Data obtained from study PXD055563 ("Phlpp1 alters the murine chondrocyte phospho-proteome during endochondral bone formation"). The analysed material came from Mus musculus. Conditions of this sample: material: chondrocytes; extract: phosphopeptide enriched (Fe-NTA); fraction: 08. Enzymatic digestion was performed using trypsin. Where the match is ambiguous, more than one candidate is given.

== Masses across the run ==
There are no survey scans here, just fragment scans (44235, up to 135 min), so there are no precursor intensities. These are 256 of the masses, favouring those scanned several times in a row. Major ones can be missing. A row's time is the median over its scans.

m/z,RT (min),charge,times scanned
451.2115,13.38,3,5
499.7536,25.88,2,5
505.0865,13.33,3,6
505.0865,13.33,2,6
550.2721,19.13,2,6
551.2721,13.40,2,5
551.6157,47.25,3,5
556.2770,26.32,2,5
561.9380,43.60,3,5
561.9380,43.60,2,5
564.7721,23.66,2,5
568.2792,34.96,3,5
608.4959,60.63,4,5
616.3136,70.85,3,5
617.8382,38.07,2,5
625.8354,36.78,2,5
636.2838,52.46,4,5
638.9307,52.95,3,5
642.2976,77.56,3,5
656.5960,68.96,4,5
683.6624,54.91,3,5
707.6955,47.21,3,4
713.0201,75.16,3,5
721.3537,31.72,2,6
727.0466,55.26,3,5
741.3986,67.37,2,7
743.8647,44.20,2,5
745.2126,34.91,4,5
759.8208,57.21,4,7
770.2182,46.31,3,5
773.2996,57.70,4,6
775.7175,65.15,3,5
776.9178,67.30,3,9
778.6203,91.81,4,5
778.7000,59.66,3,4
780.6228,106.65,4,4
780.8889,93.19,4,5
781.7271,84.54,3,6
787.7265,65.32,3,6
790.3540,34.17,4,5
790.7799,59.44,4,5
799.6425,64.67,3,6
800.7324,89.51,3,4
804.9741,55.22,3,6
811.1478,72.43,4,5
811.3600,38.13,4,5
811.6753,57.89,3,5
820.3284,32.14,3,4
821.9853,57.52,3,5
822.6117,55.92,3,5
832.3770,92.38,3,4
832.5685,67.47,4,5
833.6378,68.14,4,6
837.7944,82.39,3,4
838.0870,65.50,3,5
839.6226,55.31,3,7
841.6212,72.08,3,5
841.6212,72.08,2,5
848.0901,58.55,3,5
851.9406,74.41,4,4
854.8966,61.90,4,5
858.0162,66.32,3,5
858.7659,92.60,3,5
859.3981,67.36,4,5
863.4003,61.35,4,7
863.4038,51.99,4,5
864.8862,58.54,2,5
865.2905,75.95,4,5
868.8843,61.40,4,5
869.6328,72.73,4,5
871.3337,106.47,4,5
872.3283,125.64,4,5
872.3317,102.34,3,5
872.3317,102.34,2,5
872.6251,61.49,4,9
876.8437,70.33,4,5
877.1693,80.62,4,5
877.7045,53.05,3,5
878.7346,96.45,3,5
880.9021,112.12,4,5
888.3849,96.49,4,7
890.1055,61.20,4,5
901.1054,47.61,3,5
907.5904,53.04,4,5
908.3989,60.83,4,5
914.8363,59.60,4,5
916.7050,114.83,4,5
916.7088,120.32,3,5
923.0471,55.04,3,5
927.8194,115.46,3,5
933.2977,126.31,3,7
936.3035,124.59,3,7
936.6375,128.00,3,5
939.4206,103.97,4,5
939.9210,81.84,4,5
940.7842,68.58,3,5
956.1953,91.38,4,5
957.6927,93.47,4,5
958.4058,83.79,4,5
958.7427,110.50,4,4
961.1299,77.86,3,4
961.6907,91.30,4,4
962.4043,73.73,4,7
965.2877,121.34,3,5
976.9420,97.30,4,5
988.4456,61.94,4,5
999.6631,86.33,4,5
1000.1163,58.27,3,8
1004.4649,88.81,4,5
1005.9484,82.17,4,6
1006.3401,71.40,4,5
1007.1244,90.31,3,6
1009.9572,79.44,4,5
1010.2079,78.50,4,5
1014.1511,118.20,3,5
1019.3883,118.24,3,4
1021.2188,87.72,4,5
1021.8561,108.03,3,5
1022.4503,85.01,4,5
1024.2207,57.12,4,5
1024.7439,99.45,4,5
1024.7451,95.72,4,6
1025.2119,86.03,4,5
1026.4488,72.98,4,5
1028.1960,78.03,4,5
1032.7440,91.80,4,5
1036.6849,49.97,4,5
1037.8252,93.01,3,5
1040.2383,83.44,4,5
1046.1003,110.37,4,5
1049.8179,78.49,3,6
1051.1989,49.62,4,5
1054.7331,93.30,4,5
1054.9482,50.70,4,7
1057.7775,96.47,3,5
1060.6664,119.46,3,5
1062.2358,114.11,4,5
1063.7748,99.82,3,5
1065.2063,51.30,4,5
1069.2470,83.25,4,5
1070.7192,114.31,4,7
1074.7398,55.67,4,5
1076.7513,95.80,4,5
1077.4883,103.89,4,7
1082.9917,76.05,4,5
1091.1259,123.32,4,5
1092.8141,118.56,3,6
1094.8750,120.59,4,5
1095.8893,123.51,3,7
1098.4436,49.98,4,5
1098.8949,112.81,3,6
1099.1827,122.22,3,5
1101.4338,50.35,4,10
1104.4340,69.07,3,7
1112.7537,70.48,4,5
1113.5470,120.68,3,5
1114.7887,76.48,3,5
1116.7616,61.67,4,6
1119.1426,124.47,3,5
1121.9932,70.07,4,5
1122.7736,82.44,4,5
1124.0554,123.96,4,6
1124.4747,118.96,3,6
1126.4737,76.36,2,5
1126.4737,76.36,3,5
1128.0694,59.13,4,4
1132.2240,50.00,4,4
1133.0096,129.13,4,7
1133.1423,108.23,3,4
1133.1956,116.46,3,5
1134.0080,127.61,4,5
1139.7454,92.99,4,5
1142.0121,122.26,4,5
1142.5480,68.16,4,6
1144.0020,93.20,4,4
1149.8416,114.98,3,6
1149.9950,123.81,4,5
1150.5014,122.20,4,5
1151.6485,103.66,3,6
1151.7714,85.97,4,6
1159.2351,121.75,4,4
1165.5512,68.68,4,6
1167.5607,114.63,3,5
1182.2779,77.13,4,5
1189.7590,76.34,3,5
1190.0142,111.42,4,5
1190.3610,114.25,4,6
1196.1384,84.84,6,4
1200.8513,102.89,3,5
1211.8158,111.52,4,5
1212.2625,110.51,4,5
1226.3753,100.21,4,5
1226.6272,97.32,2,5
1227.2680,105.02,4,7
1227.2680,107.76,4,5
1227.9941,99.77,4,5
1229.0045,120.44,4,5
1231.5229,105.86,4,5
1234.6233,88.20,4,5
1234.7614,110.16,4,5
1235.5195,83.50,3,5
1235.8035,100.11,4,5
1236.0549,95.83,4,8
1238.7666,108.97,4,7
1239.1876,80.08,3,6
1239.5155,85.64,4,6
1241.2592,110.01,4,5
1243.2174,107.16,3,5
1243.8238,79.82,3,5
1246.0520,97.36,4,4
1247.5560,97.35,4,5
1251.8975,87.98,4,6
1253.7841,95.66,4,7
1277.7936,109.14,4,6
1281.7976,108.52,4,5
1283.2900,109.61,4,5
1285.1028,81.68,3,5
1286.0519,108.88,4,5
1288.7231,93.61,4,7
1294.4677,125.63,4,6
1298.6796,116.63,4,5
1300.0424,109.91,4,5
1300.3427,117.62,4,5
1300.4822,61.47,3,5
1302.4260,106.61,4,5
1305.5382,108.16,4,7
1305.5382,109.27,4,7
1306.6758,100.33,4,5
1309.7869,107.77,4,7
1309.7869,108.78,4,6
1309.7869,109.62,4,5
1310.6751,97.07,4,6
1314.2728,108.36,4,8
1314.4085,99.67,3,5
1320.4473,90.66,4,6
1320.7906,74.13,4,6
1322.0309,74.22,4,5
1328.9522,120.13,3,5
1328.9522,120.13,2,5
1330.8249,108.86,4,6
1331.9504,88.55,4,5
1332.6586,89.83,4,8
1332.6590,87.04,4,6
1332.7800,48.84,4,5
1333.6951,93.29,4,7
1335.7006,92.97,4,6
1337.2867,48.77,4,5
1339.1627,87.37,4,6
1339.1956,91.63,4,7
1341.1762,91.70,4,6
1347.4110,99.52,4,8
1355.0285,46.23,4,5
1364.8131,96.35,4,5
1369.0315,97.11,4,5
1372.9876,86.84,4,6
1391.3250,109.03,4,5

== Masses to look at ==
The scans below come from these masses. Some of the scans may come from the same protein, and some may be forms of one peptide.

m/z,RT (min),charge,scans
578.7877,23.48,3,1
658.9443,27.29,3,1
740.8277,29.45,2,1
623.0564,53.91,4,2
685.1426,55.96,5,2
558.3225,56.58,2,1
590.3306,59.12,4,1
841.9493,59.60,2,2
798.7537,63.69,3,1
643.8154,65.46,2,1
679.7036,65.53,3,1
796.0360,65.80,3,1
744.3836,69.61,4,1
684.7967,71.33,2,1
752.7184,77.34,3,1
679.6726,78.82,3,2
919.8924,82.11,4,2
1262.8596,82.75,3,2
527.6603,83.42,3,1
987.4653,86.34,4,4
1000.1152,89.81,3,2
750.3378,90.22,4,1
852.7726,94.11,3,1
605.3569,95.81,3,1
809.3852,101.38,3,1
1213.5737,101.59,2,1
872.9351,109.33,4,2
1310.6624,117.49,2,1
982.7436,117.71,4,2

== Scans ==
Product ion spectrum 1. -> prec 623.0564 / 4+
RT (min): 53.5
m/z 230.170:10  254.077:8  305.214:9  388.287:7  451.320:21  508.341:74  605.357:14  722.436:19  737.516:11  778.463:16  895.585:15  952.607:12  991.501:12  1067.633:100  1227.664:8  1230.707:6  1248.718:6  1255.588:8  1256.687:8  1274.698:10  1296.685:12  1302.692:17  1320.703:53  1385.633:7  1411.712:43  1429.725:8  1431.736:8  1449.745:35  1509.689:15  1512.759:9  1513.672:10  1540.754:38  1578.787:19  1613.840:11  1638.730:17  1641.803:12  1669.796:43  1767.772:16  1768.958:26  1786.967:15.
Explained peaks: 1067.633: b5, 508.341: y2, 1411.712: b8-H3PO4, 1669.796: b10-H3PO4, 1540.754: b9-H3PO4, 451.320: y1, 722.436: y4, 1638.730: b9, 1767.772: b10, 895.585: b3, 1509.689: b8, 605.357: y3-H2O, 1296.685: b7-H3PO4, 952.607: b4, 737.516: b1, 305.214: tag ion, 1227.664: b6
Likeliest peptide: (tmtpro)-K(tmtpro)GTGDC(cam)S(ph)DEEVDGK(tmtpro) (0.99)

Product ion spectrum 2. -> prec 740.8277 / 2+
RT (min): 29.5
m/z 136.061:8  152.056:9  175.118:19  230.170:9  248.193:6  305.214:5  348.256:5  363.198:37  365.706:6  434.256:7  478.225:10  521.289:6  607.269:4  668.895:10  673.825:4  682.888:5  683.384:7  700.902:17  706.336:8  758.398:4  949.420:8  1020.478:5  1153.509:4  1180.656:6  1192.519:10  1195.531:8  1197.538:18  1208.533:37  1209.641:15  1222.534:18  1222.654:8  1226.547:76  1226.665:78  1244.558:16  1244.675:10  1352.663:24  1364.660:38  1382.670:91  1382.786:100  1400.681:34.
Explained peaks: 363.198: y3, 175.118: y1, 478.225: y4, 949.420: y9-H3PO4, 706.336: y6, 434.256: b1, 521.289: b2, 1020.478: b7-H3PO4, 305.214: tag ion, 607.269: y5
Likeliest peptide: (tmtpro)-ESS(ph)SVEDSTR (0.60); (tmtpro)-ESSS(ph)VEDSTR (0.25)

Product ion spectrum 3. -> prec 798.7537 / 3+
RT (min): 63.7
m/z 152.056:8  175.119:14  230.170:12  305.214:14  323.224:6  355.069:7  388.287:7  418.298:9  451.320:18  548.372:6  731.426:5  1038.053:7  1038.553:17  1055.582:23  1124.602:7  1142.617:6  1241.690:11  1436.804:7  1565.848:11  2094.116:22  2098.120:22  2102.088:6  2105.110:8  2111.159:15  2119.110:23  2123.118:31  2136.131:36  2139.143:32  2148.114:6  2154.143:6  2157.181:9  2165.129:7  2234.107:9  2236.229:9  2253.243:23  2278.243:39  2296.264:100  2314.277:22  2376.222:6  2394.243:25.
Explained peaks: 2394.243: p, 1055.582: y10, 1038.553: y10-NH3, 305.214: tag ion, 175.119: y1, 1565.848: y14-H3PO4, 1241.690: b8-H3PO4, 418.298: b1, 1124.602: y11-H3PO4, 1436.804: y13-H3PO4, 731.426: b4
Likeliest peptide: (tmtpro)-ISPEERRS(ph)PPTSGLQSLR (0.80); (tmtpro)-IS(ph)PEERRSPPTSGLQSLR (0.10)

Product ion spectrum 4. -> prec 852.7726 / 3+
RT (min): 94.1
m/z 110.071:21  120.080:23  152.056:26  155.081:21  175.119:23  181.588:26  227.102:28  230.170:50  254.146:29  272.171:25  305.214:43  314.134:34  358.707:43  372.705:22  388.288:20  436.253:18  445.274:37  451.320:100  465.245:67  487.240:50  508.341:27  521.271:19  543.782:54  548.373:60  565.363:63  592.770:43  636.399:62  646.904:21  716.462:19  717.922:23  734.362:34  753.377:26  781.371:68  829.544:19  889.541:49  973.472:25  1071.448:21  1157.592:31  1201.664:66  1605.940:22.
Explained peaks: 451.320: y1, 465.245: b1, 565.363: y3, 636.399: y4, 889.541: y7, 305.214: tag ion, 445.274: y7++, 314.134: internal PES, 1157.592: b8-H3PO4, 508.341: y2, 973.472: b6-H3PO4, 1071.448: b6
Likeliest peptide: (tmtpro)-C(cam)PS(ph)LDNLAVPESPGVAGGK(tmtpro) (0.90)

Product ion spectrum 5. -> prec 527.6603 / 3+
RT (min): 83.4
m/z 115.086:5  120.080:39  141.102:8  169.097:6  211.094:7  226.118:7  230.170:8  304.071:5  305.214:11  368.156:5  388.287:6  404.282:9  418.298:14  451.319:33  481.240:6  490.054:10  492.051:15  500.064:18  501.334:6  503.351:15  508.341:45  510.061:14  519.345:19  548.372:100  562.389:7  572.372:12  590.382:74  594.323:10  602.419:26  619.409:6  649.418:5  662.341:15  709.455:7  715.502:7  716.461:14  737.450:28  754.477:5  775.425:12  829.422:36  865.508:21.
Explained peaks: 548.372: y2, 590.382: b3, 120.080: Imm-F, 451.319: y1, 737.450: b4, 865.508: b5, 519.345: b2, 418.298: b1, 716.461: y4, 572.372: b3-H2O, 305.214: tag ion, 141.102: internal PA-CO, 226.118: internal QP, 709.455: a4, 562.389: a3, 169.097: internal PA, 619.409: y3, 501.334: b2-H2O
Likeliest peptide: (tmtpro)-LTAFQPAPK(tmtpro) (0.99)

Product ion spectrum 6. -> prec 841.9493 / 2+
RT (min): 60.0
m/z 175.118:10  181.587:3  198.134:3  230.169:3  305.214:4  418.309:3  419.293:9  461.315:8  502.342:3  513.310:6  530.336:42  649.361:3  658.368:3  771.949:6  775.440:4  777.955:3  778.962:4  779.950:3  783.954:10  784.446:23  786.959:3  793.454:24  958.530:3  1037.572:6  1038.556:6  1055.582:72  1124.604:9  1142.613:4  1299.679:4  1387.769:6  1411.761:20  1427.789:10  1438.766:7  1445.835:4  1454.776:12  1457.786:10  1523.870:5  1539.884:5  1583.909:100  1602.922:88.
Explained peaks: 1055.582: y10, 530.336: b2-H3PO4, 175.118: y1, 1124.604: y11-H3PO4, 461.315: b1, 1037.572: y10-H2O, 1038.556: y10-NH3, 305.214: tag ion, 649.361: b10-H3PO4++, 958.530: y9
Likeliest peptide: (tmtpro)-RS(ph)PPTSGLQSLR (0.90)

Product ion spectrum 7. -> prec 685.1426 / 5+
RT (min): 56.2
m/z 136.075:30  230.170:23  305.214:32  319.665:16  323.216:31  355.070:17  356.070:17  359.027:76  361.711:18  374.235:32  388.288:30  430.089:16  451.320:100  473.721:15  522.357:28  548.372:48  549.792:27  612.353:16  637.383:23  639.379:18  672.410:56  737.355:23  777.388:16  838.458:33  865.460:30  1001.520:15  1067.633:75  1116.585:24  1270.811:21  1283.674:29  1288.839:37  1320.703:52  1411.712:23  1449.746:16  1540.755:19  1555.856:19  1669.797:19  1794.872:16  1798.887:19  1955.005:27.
Explained peaks: 451.320: y1, 1067.633: b5, 305.214: tag ion, 522.357: y2, 637.383: y3, 1411.712: b8-H3PO4, 1555.856: y10, 1540.755: b9-H3PO4, 1669.797: b10-H3PO4
Likeliest peptide: (tmtpro)-K(tmtpro)GTGDC(cam)S(ph)DEEVDGK(tmtpro)ADGADAK(tmtpro) (0.90)

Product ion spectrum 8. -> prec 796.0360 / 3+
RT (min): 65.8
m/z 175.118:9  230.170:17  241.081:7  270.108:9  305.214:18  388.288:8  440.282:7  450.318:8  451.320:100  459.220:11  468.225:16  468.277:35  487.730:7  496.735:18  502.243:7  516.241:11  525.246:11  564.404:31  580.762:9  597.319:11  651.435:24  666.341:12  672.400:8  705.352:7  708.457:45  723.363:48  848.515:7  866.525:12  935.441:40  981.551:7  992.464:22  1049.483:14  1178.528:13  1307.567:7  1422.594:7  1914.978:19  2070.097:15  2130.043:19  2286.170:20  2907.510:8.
Explained peaks: 451.320: y1, 723.363: b4-H3PO4, 708.457: y4, 935.441: b6-H3PO4, 468.277: b1, 564.404: y2, 651.435: y3, 992.464: b7-H3PO4, 305.214: tag ion, 1049.483: b8-H3PO4, 1178.528: b9-H3PO4, 866.525: y6, 666.341: b3-H3PO4, 597.319: b2, 270.108: internal GPD, 1307.567: b10-H3PO4, 1422.594: b11-H3PO4, 981.551: y7, 440.282: a1, 848.515: y6-H2O
Likeliest peptide: (tmtpro)-YES(ph)GPDGGEEDGTGSLK(tmtpro) (0.99)

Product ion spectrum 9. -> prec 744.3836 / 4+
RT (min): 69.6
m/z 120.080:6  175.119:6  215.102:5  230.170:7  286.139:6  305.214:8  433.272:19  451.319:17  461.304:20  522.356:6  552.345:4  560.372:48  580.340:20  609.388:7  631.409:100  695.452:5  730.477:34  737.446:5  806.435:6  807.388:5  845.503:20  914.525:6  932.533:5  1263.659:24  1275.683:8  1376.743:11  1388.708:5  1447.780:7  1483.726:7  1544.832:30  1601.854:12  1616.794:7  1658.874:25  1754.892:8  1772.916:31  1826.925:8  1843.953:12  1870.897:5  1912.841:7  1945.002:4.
Explained peaks: 631.409: b4, 560.372: b3, 730.477: b5, 1772.916: y15-H3PO4, 1544.832: y12-H3PO4, 1658.874: y14-H3PO4, 1263.659: y9-H3PO4, 461.304: b2, 845.503: b6, 451.319: y1, 1843.953: y16-H3PO4, 1601.854: y13-H3PO4, 1376.743: y10-H3PO4, 1275.683: b11, 305.214: tag ion, 1447.780: y11-H3PO4, 609.388: y3, 914.525: b7-H2O, 522.356: y2, 286.139: internal AVD, 1870.897: y15, 737.446: y4, 215.102: internal VD, 932.533: b7, 1945.002: y17-H3PO4
Likeliest peptide: (tmtpro)-GVVAVDSTANGGPALGS(ph)REDQSAK(tmtpro) (0.99)

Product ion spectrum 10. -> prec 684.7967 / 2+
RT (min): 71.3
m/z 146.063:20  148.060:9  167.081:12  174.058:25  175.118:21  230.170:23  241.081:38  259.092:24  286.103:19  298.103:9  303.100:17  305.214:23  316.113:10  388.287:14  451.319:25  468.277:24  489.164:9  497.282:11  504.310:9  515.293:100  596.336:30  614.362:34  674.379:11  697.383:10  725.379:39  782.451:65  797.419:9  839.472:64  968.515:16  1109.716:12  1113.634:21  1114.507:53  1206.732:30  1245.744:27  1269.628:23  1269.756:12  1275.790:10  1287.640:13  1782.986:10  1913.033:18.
Explained peaks: 515.293: y5-H3PO4, 782.451: y8-H3PO4, 839.472: y9-H3PO4, 614.362: y6-H3PO4, 174.058: b1, 175.118: y1, 146.063: a1, 303.100: b2, 968.515: y10-H3PO4, 316.113: internal EEG, 298.103: internal EEG-H2O, 489.164: b4
Likeliest peptide: (ac)-MEEGPAVGTLS(ph)R (0.55); (ac)-MEEGPAVGT(ph)LSR (0.45)

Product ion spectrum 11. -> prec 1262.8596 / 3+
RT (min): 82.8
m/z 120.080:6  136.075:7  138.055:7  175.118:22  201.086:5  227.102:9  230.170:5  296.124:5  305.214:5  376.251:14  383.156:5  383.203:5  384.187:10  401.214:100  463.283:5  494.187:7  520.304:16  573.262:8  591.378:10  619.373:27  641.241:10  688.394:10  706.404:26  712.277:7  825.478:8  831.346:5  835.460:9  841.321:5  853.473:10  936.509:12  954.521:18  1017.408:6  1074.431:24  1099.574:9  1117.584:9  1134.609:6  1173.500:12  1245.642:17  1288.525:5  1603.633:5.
Explained peaks: 401.214: y3, 619.373: b4, 706.404: b5, 1074.431: y10, 175.118: y1, 954.521: b7, 1245.642: b9, 520.304: b3, 376.251: b1, 936.509: b7-H2O, 1173.500: y11, 853.473: b6, 384.187: y3-NH3, 591.378: a4, 688.394: b5-H2O, 835.460: b6-H2O, 227.102: internal PE, 1099.574: b8-H2O, 1117.584: b8, 825.478: a6, 573.262: y5, 136.075: Imm-Y, 1017.408: y9, 120.080: Imm-F, 305.214: tag ion, 1288.525: y12, 463.283: b2, 831.346: y7, 1603.633: y15, 201.086: internal EA, 383.203: y3-H2O
Likeliest peptide: (tmtpro)-ASGVSFTYQPES(ph)SEEAEAEDDVGGEEEGDPER (0.50); (tmtpro)-ASGVSFTYQPESS(ph)EEAEAEDDVGGEEEGDPER (0.45)

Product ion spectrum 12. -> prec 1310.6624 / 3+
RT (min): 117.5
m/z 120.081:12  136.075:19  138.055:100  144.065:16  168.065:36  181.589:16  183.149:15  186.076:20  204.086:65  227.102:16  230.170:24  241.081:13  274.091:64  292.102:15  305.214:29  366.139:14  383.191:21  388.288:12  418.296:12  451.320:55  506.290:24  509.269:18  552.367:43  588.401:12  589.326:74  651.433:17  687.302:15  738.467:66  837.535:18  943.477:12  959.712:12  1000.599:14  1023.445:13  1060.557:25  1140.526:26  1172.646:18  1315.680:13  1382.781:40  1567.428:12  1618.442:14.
Explained peaks: 589.326: b3-H3PO4, 738.467: y4, 451.320: y1, 552.367: y2, 1382.781: y10, 305.214: tag ion, 1140.526: b8-H2O, 1060.557: b8-H3PO4, 506.290: b2, 383.191: internal PLGD, 136.075: Imm-Y, 1172.646: y8, 837.535: y5, 651.433: y3, 687.302: b3, 1000.599: y6, 1315.680: b11-H3PO4
Likeliest peptide: (tmtpro)-SNT(ph)PTSSVPSAAVT(ph)PLNESLQPLGDYVSVTK(tmtpro) via the M+2 peak (0.60); (tmtpro)-SNT(ph)PTSSVPSAAVTPLNES(ph)LQPLGDYVSVTK(tmtpro) via the M+2 peak (0.25)

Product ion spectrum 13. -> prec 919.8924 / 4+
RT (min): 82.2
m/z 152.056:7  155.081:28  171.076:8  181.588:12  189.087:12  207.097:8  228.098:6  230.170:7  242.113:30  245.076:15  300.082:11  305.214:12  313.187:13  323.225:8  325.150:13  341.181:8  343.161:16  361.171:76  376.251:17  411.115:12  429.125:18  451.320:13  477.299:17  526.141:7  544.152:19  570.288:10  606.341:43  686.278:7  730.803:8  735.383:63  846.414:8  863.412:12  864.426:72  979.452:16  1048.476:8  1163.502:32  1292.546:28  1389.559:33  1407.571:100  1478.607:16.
Explained peaks: 1407.571: b10-H3PO4, 361.171: y4, 864.426: b5, 735.383: b4, 606.341: b3, 1163.502: b8-H3PO4, 242.113: internal PSG, 1292.546: b9-H3PO4, 155.081: internal PG, 376.251: b1, 477.299: b2, 1478.607: b11-H3PO4, 979.452: b6, 343.161: y4-H2O, 245.076: internal ED, 305.214: tag ion, 189.087: y2-H2O, 207.097: y2, 1048.476: b7-H3PO4, 341.181: internal PSGV, 846.414: b5-H2O
Likeliest peptide: (tmtpro)-ATEEEDS(ph)DEDAVLAPSGVTGAGTGDEGDGQAPGST (0.90)

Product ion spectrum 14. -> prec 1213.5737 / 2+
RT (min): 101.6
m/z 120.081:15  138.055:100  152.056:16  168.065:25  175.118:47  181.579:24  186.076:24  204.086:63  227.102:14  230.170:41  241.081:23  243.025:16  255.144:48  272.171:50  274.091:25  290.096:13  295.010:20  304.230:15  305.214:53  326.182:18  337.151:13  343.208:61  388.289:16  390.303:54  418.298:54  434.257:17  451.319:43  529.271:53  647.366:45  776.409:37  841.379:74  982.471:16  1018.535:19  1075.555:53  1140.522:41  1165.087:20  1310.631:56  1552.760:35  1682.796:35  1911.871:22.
Explained peaks: 841.379: y9-H3PO4, 343.208: y3, 1310.631: y14-H3PO4, 418.298: b1, 390.303: a1, 529.271: y5, 305.214: tag ion, 1075.555: b7, 272.171: y2, 255.144: y2-NH3, 175.118: y1, 647.366: b3, 1140.522: y12-H3PO4, 776.409: b4, 1552.760: y16-H3PO4, 1018.535: b6, 326.182: y3-NH3
Likeliest peptide: (tmtpro)-INDELEGLGLEGGS(ph)EGEAPR (0.99)

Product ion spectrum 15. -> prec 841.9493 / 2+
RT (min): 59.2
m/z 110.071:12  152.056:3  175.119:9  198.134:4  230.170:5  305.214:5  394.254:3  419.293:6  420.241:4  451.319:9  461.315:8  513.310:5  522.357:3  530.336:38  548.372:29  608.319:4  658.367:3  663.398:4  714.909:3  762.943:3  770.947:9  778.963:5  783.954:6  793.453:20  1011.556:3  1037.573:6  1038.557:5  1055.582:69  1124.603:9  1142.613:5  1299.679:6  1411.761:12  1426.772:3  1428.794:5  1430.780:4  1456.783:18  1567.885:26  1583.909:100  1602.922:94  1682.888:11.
The same precursor as scan 6. The peaks in common include scan 6's b1, y1 and y10.
Explained peaks: 1055.582: y10, 530.336: b2-H3PO4, 1682.888: p, 175.119: y1, 1124.603: y11-H3PO4, 461.315: b1, 1037.573: y10-H2O, 1038.557: y10-NH3, 305.214: tag ion
Likeliest peptide: (tmtpro)-RS(ph)PPTSGLQSLR (0.90)

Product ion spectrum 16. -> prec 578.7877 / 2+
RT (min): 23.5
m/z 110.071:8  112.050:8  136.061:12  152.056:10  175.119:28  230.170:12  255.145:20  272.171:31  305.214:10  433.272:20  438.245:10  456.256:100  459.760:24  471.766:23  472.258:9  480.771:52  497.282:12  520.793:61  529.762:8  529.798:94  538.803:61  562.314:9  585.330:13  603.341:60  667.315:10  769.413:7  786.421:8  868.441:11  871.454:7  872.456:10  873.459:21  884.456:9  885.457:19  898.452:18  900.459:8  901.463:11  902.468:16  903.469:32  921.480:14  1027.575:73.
Explained peaks: 456.256: y4, 529.798: p-H3PO4++, 603.341: b3-H3PO4, 272.171: y2, 175.119: y1, 255.145: y2-NH3, 433.272: b1, 305.214: tag ion, 438.245: y4-H2O
Likeliest peptide: (tmtpro)-QST(ph)PSPR (0.85); (tmtpro)-QS(ph)TPSPR (0.10)

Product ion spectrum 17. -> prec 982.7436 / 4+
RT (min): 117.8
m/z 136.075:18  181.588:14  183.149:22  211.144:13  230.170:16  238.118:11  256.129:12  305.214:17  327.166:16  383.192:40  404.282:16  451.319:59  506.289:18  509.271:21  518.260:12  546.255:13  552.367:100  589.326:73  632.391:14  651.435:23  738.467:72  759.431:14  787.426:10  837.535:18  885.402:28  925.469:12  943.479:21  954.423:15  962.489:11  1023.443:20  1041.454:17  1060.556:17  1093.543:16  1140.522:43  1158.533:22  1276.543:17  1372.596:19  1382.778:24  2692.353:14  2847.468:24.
Explained peaks: 552.367: y2, 589.326: b3-H3PO4, 738.467: y4, 451.319: y1, 1140.522: b8-H2O, 383.192: internal PLGD, 885.402: b5, 1382.778: y10, 651.435: y3, 1158.533: b8, 183.149: internal PL-CO, 506.289: b2, 136.075: Imm-Y, 837.535: y5, 305.214: tag ion, 1041.454: b7-H2O, 1060.556: b8-H3PO4, 327.166: internal PSAA, 954.423: b6-H2O, 546.255: internal PLGDY, 211.144: internal PL, 256.129: internal PSA, 238.118: internal PSA-H2O, 787.426: b5-H3PO4
Likeliest peptide: (tmtpro)-SNT(ph)PTSSVPSAAVT(ph)PLNESLQPLGDYVSVTK(tmtpro) (0.45); (tmtpro)-SNT(ph)PTSSVPS(ph)AAVTPLNESLQPLGDYVSVTK(tmtpro) (0.20); (tmtpro)-SNT(ph)PTSSVPSAAVTPLNES(ph)LQPLGDYVSVTK(tmtpro) (0.20)

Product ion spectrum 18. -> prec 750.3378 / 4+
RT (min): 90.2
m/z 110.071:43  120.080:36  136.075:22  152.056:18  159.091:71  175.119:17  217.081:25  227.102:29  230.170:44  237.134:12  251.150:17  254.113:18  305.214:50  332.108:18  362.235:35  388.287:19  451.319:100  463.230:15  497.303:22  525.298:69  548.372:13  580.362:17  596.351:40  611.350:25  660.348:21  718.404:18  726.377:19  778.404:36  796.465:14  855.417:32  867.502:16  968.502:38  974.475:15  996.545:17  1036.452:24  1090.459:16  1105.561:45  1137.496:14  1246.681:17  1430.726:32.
Explained peaks: 451.319: y1, 159.091: Imm-W, 525.298: b2, 305.214: tag ion, 1105.561: y6, 110.071: Imm-H, 968.502: y5, 362.235: b1, 855.417: y4, 1430.726: y9, 227.102: internal EP, 611.350: y2, 217.081: internal DT, 497.303: a2, 136.075: Imm-Y, 726.377: y3, 332.108: internal DDT, 251.150: internal HL, 463.230: internal PEVH, 237.134: internal VH
Likeliest peptide: (tmtpro)-GYTS(ph)EDDTWEPEVHLEDC(cam)K(tmtpro) (0.55); (tmtpro)-GYT(ph)SEDDTWEPEVHLEDC(cam)K(tmtpro) (0.25); (tmtpro)-GYTSEDDT(ph)WEPEVHLEDC(cam)K(tmtpro) (0.15)

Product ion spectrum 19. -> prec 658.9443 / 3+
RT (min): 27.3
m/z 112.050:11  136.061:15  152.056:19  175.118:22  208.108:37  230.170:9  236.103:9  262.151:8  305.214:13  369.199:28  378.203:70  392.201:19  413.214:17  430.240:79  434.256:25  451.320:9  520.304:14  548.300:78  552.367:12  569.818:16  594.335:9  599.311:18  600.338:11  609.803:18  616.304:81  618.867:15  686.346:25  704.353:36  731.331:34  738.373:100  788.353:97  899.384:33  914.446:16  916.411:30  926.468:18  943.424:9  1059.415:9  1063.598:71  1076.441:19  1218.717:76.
Explained peaks: 788.353: y8, 616.304: y6, 430.240: y4, 548.300: b2, 704.353: b4-H3PO4, 731.331: y7, 899.384: b5, 916.411: y9, 434.256: b1, 175.118: y1, 1076.441: y10, 413.214: y4-NH3, 520.304: a2, 305.214: tag ion, 1059.415: b6, 262.151: y2
Likeliest peptide: (tmtpro)-ENSS(ph)PC(cam)QGN(deam)GEPASR (0.85)

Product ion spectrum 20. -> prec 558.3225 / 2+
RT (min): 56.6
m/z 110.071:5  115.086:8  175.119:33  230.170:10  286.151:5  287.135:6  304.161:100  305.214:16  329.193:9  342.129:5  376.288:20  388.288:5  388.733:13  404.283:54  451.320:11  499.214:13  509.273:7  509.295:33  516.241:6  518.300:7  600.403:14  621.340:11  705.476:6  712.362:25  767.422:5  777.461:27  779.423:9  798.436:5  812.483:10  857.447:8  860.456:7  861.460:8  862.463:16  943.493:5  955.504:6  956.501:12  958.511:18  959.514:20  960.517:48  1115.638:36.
Explained peaks: 304.161: y2, 404.283: b1, 1115.638: p, 175.119: y1, 712.362: y6, 376.288: a1, 305.214: tag ion, 600.403: b3, 499.214: y4-NH3, 812.483: b5, 516.241: y4, 287.135: y2-NH3, 286.151: y2-H2O, 342.129: internal PDE
Likeliest peptide: (tmtpro)-VPVPDER (0.95)

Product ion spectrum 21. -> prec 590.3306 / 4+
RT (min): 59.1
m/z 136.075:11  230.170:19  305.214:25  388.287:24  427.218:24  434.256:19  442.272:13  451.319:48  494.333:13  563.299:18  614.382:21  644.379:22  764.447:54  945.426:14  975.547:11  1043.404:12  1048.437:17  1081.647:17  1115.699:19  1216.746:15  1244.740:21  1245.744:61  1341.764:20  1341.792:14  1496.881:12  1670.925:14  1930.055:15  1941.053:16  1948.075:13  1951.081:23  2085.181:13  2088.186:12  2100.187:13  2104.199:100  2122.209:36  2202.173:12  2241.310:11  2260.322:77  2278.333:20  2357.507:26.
Explained peaks: 764.447: y4, 451.319: y1, 305.214: tag ion, 644.379: b3-H3PO4, 1496.881: b8-H3PO4
Likeliest peptide: (tmtpro)-RNS(ph)SFSVK(tmtpro)PSEK(tmtpro) (0.40); (tmtpro)-RNSS(ph)FSVK(tmtpro)PSEK(tmtpro) (0.25); (tmtpro)-RNSSFS(ph)VK(tmtpro)PSEK(tmtpro) (0.25)

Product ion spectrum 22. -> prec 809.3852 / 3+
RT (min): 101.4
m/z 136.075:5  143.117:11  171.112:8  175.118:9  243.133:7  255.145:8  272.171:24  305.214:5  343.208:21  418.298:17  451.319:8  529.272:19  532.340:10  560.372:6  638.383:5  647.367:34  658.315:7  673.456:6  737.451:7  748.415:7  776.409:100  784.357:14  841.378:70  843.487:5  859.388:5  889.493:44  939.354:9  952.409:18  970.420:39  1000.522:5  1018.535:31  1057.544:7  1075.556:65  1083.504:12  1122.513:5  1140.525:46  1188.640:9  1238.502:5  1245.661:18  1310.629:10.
The same neutral mass as scan 14, in a different charge state and at about the same time. Recurring here: that scan's b3, b4, b6, b7, y1, y2, y3 and y5.
Explained peaks: 776.409: b4, 841.378: y9-H3PO4, 1075.556: b7, 1140.525: y12-H3PO4, 889.493: b5, 970.420: y10-H3PO4, 647.367: b3, 1018.535: b6, 272.171: y2, 343.208: y3, 529.272: y5, 1245.661: b9, 418.298: b1, 784.357: y8-H3PO4, 1083.504: y11-H3PO4, 143.117: internal GL-CO, 532.340: b2, 1310.629: y14-H3PO4, 175.118: y1, 1188.640: b8, 939.354: y9, 255.145: y2-NH3, 171.112: internal GL, 748.415: a4, 1057.544: b7-H2O, 658.315: y6, 243.133: internal EL, 305.214: tag ion, 1000.522: b6-H2O, 1238.502: y12
Likeliest peptide: (tmtpro)-INDELEGLGLEGGS(ph)EGEAPR (0.99)

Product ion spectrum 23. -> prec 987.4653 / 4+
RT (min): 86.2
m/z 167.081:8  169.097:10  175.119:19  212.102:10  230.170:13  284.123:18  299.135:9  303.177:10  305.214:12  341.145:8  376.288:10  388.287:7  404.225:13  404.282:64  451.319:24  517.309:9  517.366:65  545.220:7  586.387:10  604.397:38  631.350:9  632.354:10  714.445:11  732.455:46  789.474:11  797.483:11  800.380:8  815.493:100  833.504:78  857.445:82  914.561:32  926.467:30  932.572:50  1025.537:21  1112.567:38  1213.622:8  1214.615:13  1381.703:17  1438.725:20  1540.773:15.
Explained peaks: 815.493: b5-H2O, 857.445: y7, 833.504: b5, 517.366: b2, 404.282: b1, 932.572: b6, 732.455: b4, 1112.567: y10-H3PO4, 604.397: b3, 914.561: b6-H2O, 926.467: y8-H3PO4, 1025.537: y9-H3PO4, 1438.725: y14-H3PO4, 175.119: y1, 284.123: internal PAD, 1381.703: y13-H3PO4, 404.225: y3, 305.214: tag ion, 714.445: b4-H2O, 169.097: internal PA, 586.387: b3-H2O, 376.288: a1, 303.177: y2, 517.309: y4, 631.350: y5, 1213.622: y11-H3PO4, 341.145: internal PEN, 545.220: internal PSSGTN(deam)
Likeliest peptide: (tmtpro)-VLSQTVPSSGTN(deam)GVSM(ox)PADC(cam)TGPATSVS(ph)PENLTQR (0.90)

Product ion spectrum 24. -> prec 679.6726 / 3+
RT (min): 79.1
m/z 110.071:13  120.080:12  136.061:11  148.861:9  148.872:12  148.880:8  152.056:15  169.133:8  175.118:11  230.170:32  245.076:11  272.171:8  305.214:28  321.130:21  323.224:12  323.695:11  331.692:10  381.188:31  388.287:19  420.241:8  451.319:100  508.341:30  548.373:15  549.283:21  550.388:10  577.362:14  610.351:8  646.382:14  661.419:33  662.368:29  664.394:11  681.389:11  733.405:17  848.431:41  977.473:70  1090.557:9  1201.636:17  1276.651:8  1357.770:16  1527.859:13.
Explained peaks: 451.319: y1, 977.473: b6, 848.431: b5, 508.341: y2, 662.368: b3, 305.214: tag ion, 549.283: b2, 733.405: b4, 577.362: y3-H3PO4, 664.394: y4-H3PO4, 245.076: internal DE, 1090.557: b7, 420.241: b1
Likeliest peptide: (tmtpro)-DELADEIANSS(ph)GK(tmtpro) (0.80); (tmtpro)-DELADEIANS(ph)SGK(tmtpro) (0.15)

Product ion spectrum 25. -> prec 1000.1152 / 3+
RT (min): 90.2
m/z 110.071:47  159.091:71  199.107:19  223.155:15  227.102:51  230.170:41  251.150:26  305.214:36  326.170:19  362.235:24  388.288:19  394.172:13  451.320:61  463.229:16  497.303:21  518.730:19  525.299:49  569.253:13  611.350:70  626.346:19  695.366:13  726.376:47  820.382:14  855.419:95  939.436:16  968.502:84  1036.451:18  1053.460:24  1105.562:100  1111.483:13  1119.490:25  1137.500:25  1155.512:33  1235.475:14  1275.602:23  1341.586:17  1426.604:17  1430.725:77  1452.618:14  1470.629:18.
Explained peaks: 1105.562: y6, 855.419: y4, 968.502: y5, 1430.725: y9, 159.091: Imm-W, 611.350: y2, 451.320: y1, 227.102: internal EP, 525.299: b2, 726.376: y3, 110.071: Imm-H, 305.214: tag ion, 1155.512: b8-H3PO4, 251.150: internal HL, 362.235: b1, 497.303: a2, 326.170: internal PEV, 199.107: internal EP-CO, 626.346: b3, 1470.629: b10-H3PO4, 1341.586: b9-H3PO4, 939.436: b6-H3PO4, 463.229: internal PEVH, 223.155: internal HL-CO, 1235.475: b8-H2O, 695.366: b4-H3PO4
Likeliest peptide: (tmtpro)-GYTS(ph)EDDTWEPEVHLEDC(cam)K(tmtpro) (0.98)

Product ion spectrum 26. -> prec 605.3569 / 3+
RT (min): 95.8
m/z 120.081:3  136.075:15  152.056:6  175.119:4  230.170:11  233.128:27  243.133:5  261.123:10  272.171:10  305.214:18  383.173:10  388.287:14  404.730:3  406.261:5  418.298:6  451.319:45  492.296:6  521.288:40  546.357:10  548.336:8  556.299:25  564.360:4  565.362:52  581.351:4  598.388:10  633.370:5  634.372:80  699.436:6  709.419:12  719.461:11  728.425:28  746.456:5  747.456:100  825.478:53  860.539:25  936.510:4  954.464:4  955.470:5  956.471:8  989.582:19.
Explained peaks: 747.456: b4, 634.372: b3, 825.478: y4, 565.362: y2, 451.319: y1, 521.288: b2, 728.425: y3, 233.128: internal PY-CO, 860.539: b5, 989.582: b6, 305.214: tag ion, 136.075: Imm-Y, 719.461: a4, 261.123: internal PY, 548.336: y2-NH3, 243.133: internal LE, 406.261: b1, 936.510: y5-H2O, 404.730: y4-NH3++
Likeliest peptide: (tmtpro)-TDLLLEPYNK(tmtpro) (0.99)

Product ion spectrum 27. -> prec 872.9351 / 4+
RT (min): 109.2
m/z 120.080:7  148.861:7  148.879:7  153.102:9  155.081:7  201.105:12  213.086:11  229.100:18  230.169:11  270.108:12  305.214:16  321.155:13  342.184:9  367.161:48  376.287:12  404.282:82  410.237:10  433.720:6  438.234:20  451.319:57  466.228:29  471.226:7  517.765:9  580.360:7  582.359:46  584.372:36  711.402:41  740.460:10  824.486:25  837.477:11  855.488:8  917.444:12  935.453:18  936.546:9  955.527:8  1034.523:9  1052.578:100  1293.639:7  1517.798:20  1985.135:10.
Explained peaks: 1052.578: y6, 404.282: b1, 451.319: y1, 367.161: internal PGPD, 582.359: y2, 711.402: y3, 584.372: b3-H3PO4, 466.228: internal PGPDV, 824.486: y4, 1517.798: y11, 229.100: internal PM, 935.453: b6-H2O, 305.214: tag ion, 376.287: a1, 270.108: internal GPD, 201.105: internal PM-CO, 213.086: internal PD, 1034.523: b7-H2O, 342.184: internal PML, 855.488: b6-H3PO4, 955.527: y5, 471.226: internal PMLE, 155.081: internal PG, 1293.639: b10-H2O
Likeliest peptide: (tmtpro)-VPT(ph)PSSVTSAETSSQQPGPDVPMLEMK(tmtpro) (0.85)

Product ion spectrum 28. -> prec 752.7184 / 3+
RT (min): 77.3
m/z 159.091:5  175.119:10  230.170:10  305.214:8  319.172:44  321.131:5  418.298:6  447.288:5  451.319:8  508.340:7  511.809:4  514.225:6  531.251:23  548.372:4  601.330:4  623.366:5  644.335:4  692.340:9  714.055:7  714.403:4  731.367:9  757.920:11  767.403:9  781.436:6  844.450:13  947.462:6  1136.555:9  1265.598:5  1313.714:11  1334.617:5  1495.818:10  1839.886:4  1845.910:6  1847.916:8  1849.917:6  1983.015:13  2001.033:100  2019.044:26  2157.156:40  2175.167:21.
Explained peaks: 319.172: y3, 531.251: y5, 844.450: y8, 757.920: b8-H3PO4++, 175.119: y1, 1136.555: y10, 731.367: y7, 305.214: tag ion, 514.225: y5-NH3, 1334.617: y12-H3PO4, 447.288: b3-H3PO4++, 1265.598: y11, 511.809: b4-H3PO4++, 714.403: b7-H3PO4++, 644.335: y6
Likeliest peptide: (tmtpro)-SK(tmtpro)S(ph)EYELSIPDSGR (0.75); (tmtpro)-S(ph)K(tmtpro)SEYELSIPDSGR (0.25)

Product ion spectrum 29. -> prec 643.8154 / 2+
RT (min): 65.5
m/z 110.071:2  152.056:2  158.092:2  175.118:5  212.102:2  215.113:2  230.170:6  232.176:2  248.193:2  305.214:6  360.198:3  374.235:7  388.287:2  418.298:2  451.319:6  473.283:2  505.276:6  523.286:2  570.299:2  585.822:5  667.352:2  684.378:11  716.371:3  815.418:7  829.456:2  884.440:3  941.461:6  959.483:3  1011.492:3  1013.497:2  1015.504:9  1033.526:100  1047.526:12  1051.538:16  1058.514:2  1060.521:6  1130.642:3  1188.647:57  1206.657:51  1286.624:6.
Explained peaks: 684.378: y7, 815.418: y8, 505.276: b2-H3PO4, 305.214: tag ion, 1286.624: p, 175.118: y1, 716.371: b4-H3PO4, 360.198: y4, 473.283: y5, 158.092: y1-NH3, 667.352: y7-NH3, 215.113: y2-NH3, 829.456: b5-H3PO4, 570.299: y6-NH3
Likeliest peptide: (tmtpro)-S(ph)MPNLGAGR (0.90)

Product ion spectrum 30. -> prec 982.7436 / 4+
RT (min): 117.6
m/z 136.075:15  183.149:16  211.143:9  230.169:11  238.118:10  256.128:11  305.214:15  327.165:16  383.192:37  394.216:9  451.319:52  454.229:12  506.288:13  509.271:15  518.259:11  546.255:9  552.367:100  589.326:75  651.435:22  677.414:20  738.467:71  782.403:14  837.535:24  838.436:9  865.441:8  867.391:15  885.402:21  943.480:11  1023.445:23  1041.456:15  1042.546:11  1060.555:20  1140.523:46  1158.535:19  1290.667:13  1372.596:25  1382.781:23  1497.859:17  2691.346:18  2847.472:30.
Explained peaks: 552.367: y2, 589.326: b3-H3PO4, 738.467: y4, 451.319: y1, 1140.523: b8-H2O, 383.192: internal PLGD, 837.535: y5, 1382.781: y10, 651.435: y3, 885.402: b5, 1060.555: b8-H3PO4, 1158.535: b8, 327.165: internal PSAA, 183.149: internal PL-CO, 1041.456: b7-H2O, 136.075: Imm-Y, 867.391: b5-H2O, 305.214: tag ion, 506.288: b2, 454.229: internal PLNE, 256.128: internal PSA, 238.118: internal PSA-H2O, 546.255: internal PLGDY, 211.143: internal PL
Likeliest peptide: (tmtpro)-SNT(ph)PTSSVPSAAVT(ph)PLNESLQPLGDYVSVTK(tmtpro) (0.50); (tmtpro)-SNT(ph)PTSSVPS(ph)AAVTPLNESLQPLGDYVSVTK(tmtpro) (0.20); (tmtpro)-SNT(ph)PTSSVPSAAVTPLNES(ph)LQPLGDYVSVTK(tmtpro) (0.20)

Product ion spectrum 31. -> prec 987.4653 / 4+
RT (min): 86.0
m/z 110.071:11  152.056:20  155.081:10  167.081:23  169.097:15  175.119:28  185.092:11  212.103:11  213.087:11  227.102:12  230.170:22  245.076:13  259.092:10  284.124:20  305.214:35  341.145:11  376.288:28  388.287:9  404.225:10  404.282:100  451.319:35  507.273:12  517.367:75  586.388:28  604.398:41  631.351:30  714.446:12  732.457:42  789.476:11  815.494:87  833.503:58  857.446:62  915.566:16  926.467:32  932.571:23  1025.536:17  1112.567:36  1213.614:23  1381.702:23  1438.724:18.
Explained peaks: 404.282: b1, 815.494: b5-H2O, 517.367: b2, 857.446: y7, 833.503: b5, 732.457: b4, 604.398: b3, 1112.567: y10-H3PO4, 305.214: tag ion, 926.467: y8-H3PO4, 631.351: y5, 175.119: y1, 586.388: b3-H2O, 376.288: a1, 167.081: internal PS-H2O, 1213.614: y11-H3PO4, 1381.702: y13-H3PO4, 932.571: b6, 284.124: internal PAD, 1438.724: y14-H3PO4, 1025.536: y9-H3PO4, 169.097: internal PA, 227.102: internal PE, 714.446: b4-H2O, 341.145: internal PEN, 185.092: internal PS, 404.225: y3, 155.081: internal GP
Likeliest peptide: (tmtpro)-VLSQTVPSSGTNGVSM(ox)PADC(cam)TGPATSVS(ph)PENLTQR via the M+1 peak (0.90)

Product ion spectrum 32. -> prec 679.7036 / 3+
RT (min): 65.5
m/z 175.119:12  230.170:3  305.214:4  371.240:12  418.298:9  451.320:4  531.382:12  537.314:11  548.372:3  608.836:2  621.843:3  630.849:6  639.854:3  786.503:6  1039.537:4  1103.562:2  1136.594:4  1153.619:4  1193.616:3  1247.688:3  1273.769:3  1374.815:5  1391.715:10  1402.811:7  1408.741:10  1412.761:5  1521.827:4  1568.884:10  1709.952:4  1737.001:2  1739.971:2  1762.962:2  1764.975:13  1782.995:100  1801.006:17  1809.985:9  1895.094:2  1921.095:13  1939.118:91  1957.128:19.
Explained peaks: 175.119: y1, 531.382: b2, 371.240: y3, 537.314: y5-H3PO4, 1408.741: y13-H3PO4, 1568.884: b12-H3PO4, 418.298: b1, 1402.811: b10, 786.503: b5, 1374.815: a10, 305.214: tag ion, 1521.827: y14-H3PO4, 1153.619: y10-H3PO4, 1273.769: b9
Likeliest peptide: (tmtpro)-LLPTGPPHREPS(ph)PVR (0.99)

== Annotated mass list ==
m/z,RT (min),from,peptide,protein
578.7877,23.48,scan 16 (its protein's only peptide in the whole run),(tmtpro)-QST(ph)PSPR (site uncertain),Pakap (rests on one peptide)
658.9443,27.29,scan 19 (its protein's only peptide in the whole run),(tmtpro)-ENSS(ph)PC(cam)QGN(deam)GEPASR,Bend3 (rests on one peptide)
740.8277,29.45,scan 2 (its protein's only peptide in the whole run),(tmtpro)-ESS(ph)SVEDSTR (site uncertain),Cenpi (rests on one peptide)
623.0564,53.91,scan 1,(tmtpro)-K(tmtpro)GTGDC(cam)S(ph)DEEVDGK(tmtpro),Myh9
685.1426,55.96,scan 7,(tmtpro)-K(tmtpro)GTGDC(cam)S(ph)DEEVDGK(tmtpro)ADGADAK(tmtpro),Myh9
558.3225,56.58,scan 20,(tmtpro)-VPVPDER,Ola1
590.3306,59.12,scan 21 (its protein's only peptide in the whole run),(tmtpro)-RNS(ph)SFSVK(tmtpro)PSEK(tmtpro) (site uncertain),Dennd4a (rests on one peptide)
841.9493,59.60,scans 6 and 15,(tmtpro)-RS(ph)PPTSGLQSLR,Fosl2
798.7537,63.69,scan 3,(tmtpro)-ISPEERRS(ph)PPTSGLQSLR (site uncertain),Fosl2
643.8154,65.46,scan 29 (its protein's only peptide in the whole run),(tmtpro)-S(ph)MPNLGAGR,Adgrl2 (rests on one peptide)
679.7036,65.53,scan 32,(tmtpro)-LLPTGPPHREPS(ph)PVR,Zdhhc5
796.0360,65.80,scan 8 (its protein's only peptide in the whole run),(tmtpro)-YES(ph)GPDGGEEDGTGSLK(tmtpro),Klc1 (rests on one peptide)
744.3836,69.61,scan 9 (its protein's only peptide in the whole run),(tmtpro)-GVVAVDSTANGGPALGS(ph)REDQSAK(tmtpro),Slc1a5 (rests on one peptide)
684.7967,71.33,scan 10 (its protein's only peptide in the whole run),(ac)-MEEGPAVGTLS(ph)R (site uncertain),Bloc1s4 (rests on one peptide)
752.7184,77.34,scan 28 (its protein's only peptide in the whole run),(tmtpro)-SK(tmtpro)S(ph)EYELSIPDSGR (site uncertain),Pkn2 (rests on one peptide)
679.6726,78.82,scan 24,(tmtpro)-DELADEIANSS(ph)GK(tmtpro) (site uncertain),Myh9
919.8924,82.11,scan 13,(tmtpro)-ATEEEDS(ph)DEDAVLAPSGVTGAGTGDEGDGQAPGST,Ranbp3
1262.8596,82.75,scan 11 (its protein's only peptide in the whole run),(tmtpro)-ASGVSFTYQPES(ph)SEEAEAEDDVGGEEEGDPER (site uncertain),Erich1 (rests on one peptide)
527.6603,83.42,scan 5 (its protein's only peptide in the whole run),(tmtpro)-LTAFQPAPK(tmtpro),Pycr1 (rests on one peptide)
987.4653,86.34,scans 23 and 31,(tmtpro)-VLSQTVPSSGTNGVSM(ox)PADC(cam)TGPATSVS(ph)PENLTQR via the M+1 peak,Ranbp3
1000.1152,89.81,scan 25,(tmtpro)-GYTS(ph)EDDTWEPEVHLEDC(cam)K(tmtpro),Mphosph8
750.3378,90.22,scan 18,(tmtpro)-GYTS(ph)EDDTWEPEVHLEDC(cam)K(tmtpro) (site uncertain),Mphosph8
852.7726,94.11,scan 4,(tmtpro)-C(cam)PS(ph)LDNLAVPESPGVAGGK(tmtpro),Kmt2d
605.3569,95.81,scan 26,(tmtpro)-TDLLLEPYNK(tmtpro),Myh9
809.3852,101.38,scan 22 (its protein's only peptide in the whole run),(tmtpro)-INDELEGLGLEGGS(ph)EGEAPR,Bend3 (rests on one peptide)
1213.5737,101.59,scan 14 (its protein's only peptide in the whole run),(tmtpro)-INDELEGLGLEGGS(ph)EGEAPR,Bend3 (rests on one peptide)
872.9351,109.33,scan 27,(tmtpro)-VPT(ph)PSSVTSAETSSQQPGPDVPMLEMK(tmtpro),Crebbp
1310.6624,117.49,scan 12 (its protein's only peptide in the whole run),(tmtpro)-SNT(ph)PTSSVPSAAVT(ph)PLNESLQPLGDYVSVTK(tmtpro) via the M+2 peak (site uncertain),Mapk8ip3 (rests on one peptide)
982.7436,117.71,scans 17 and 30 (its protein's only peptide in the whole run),(tmtpro)-SNT(ph)PTSSVPSAAVT(ph)PLNESLQPLGDYVSVTK(tmtpro) (site uncertain),Mapk8ip3 (rests on one peptide)

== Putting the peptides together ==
- Scans 1, 7, 24 and 26: 4 peptides of Myosin-9 (Myh9, Q8VDD5). These scans cover residues 290-299, 1704-1716 and 1937-1957 of its 1960 residues.
- Scans 3, 6 and 15: 2 peptides of Fos-related antigen 2 (Fosl2, P47930). These scans cover residues 193-210 of its 326 residues.
- Scans 13, 23 and 31: 2 peptides of Ran-binding protein 3 (Ranbp3, Q9CT10). These scans cover residues 111-145 and 457-491 of its 491 residues.
- Scans 14, 19 and 22: 2 peptides of BEN domain-containing protein 3 (Bend3, Q6PAL0). These scans cover residues 88-102 and 473-492 of its 825 residues.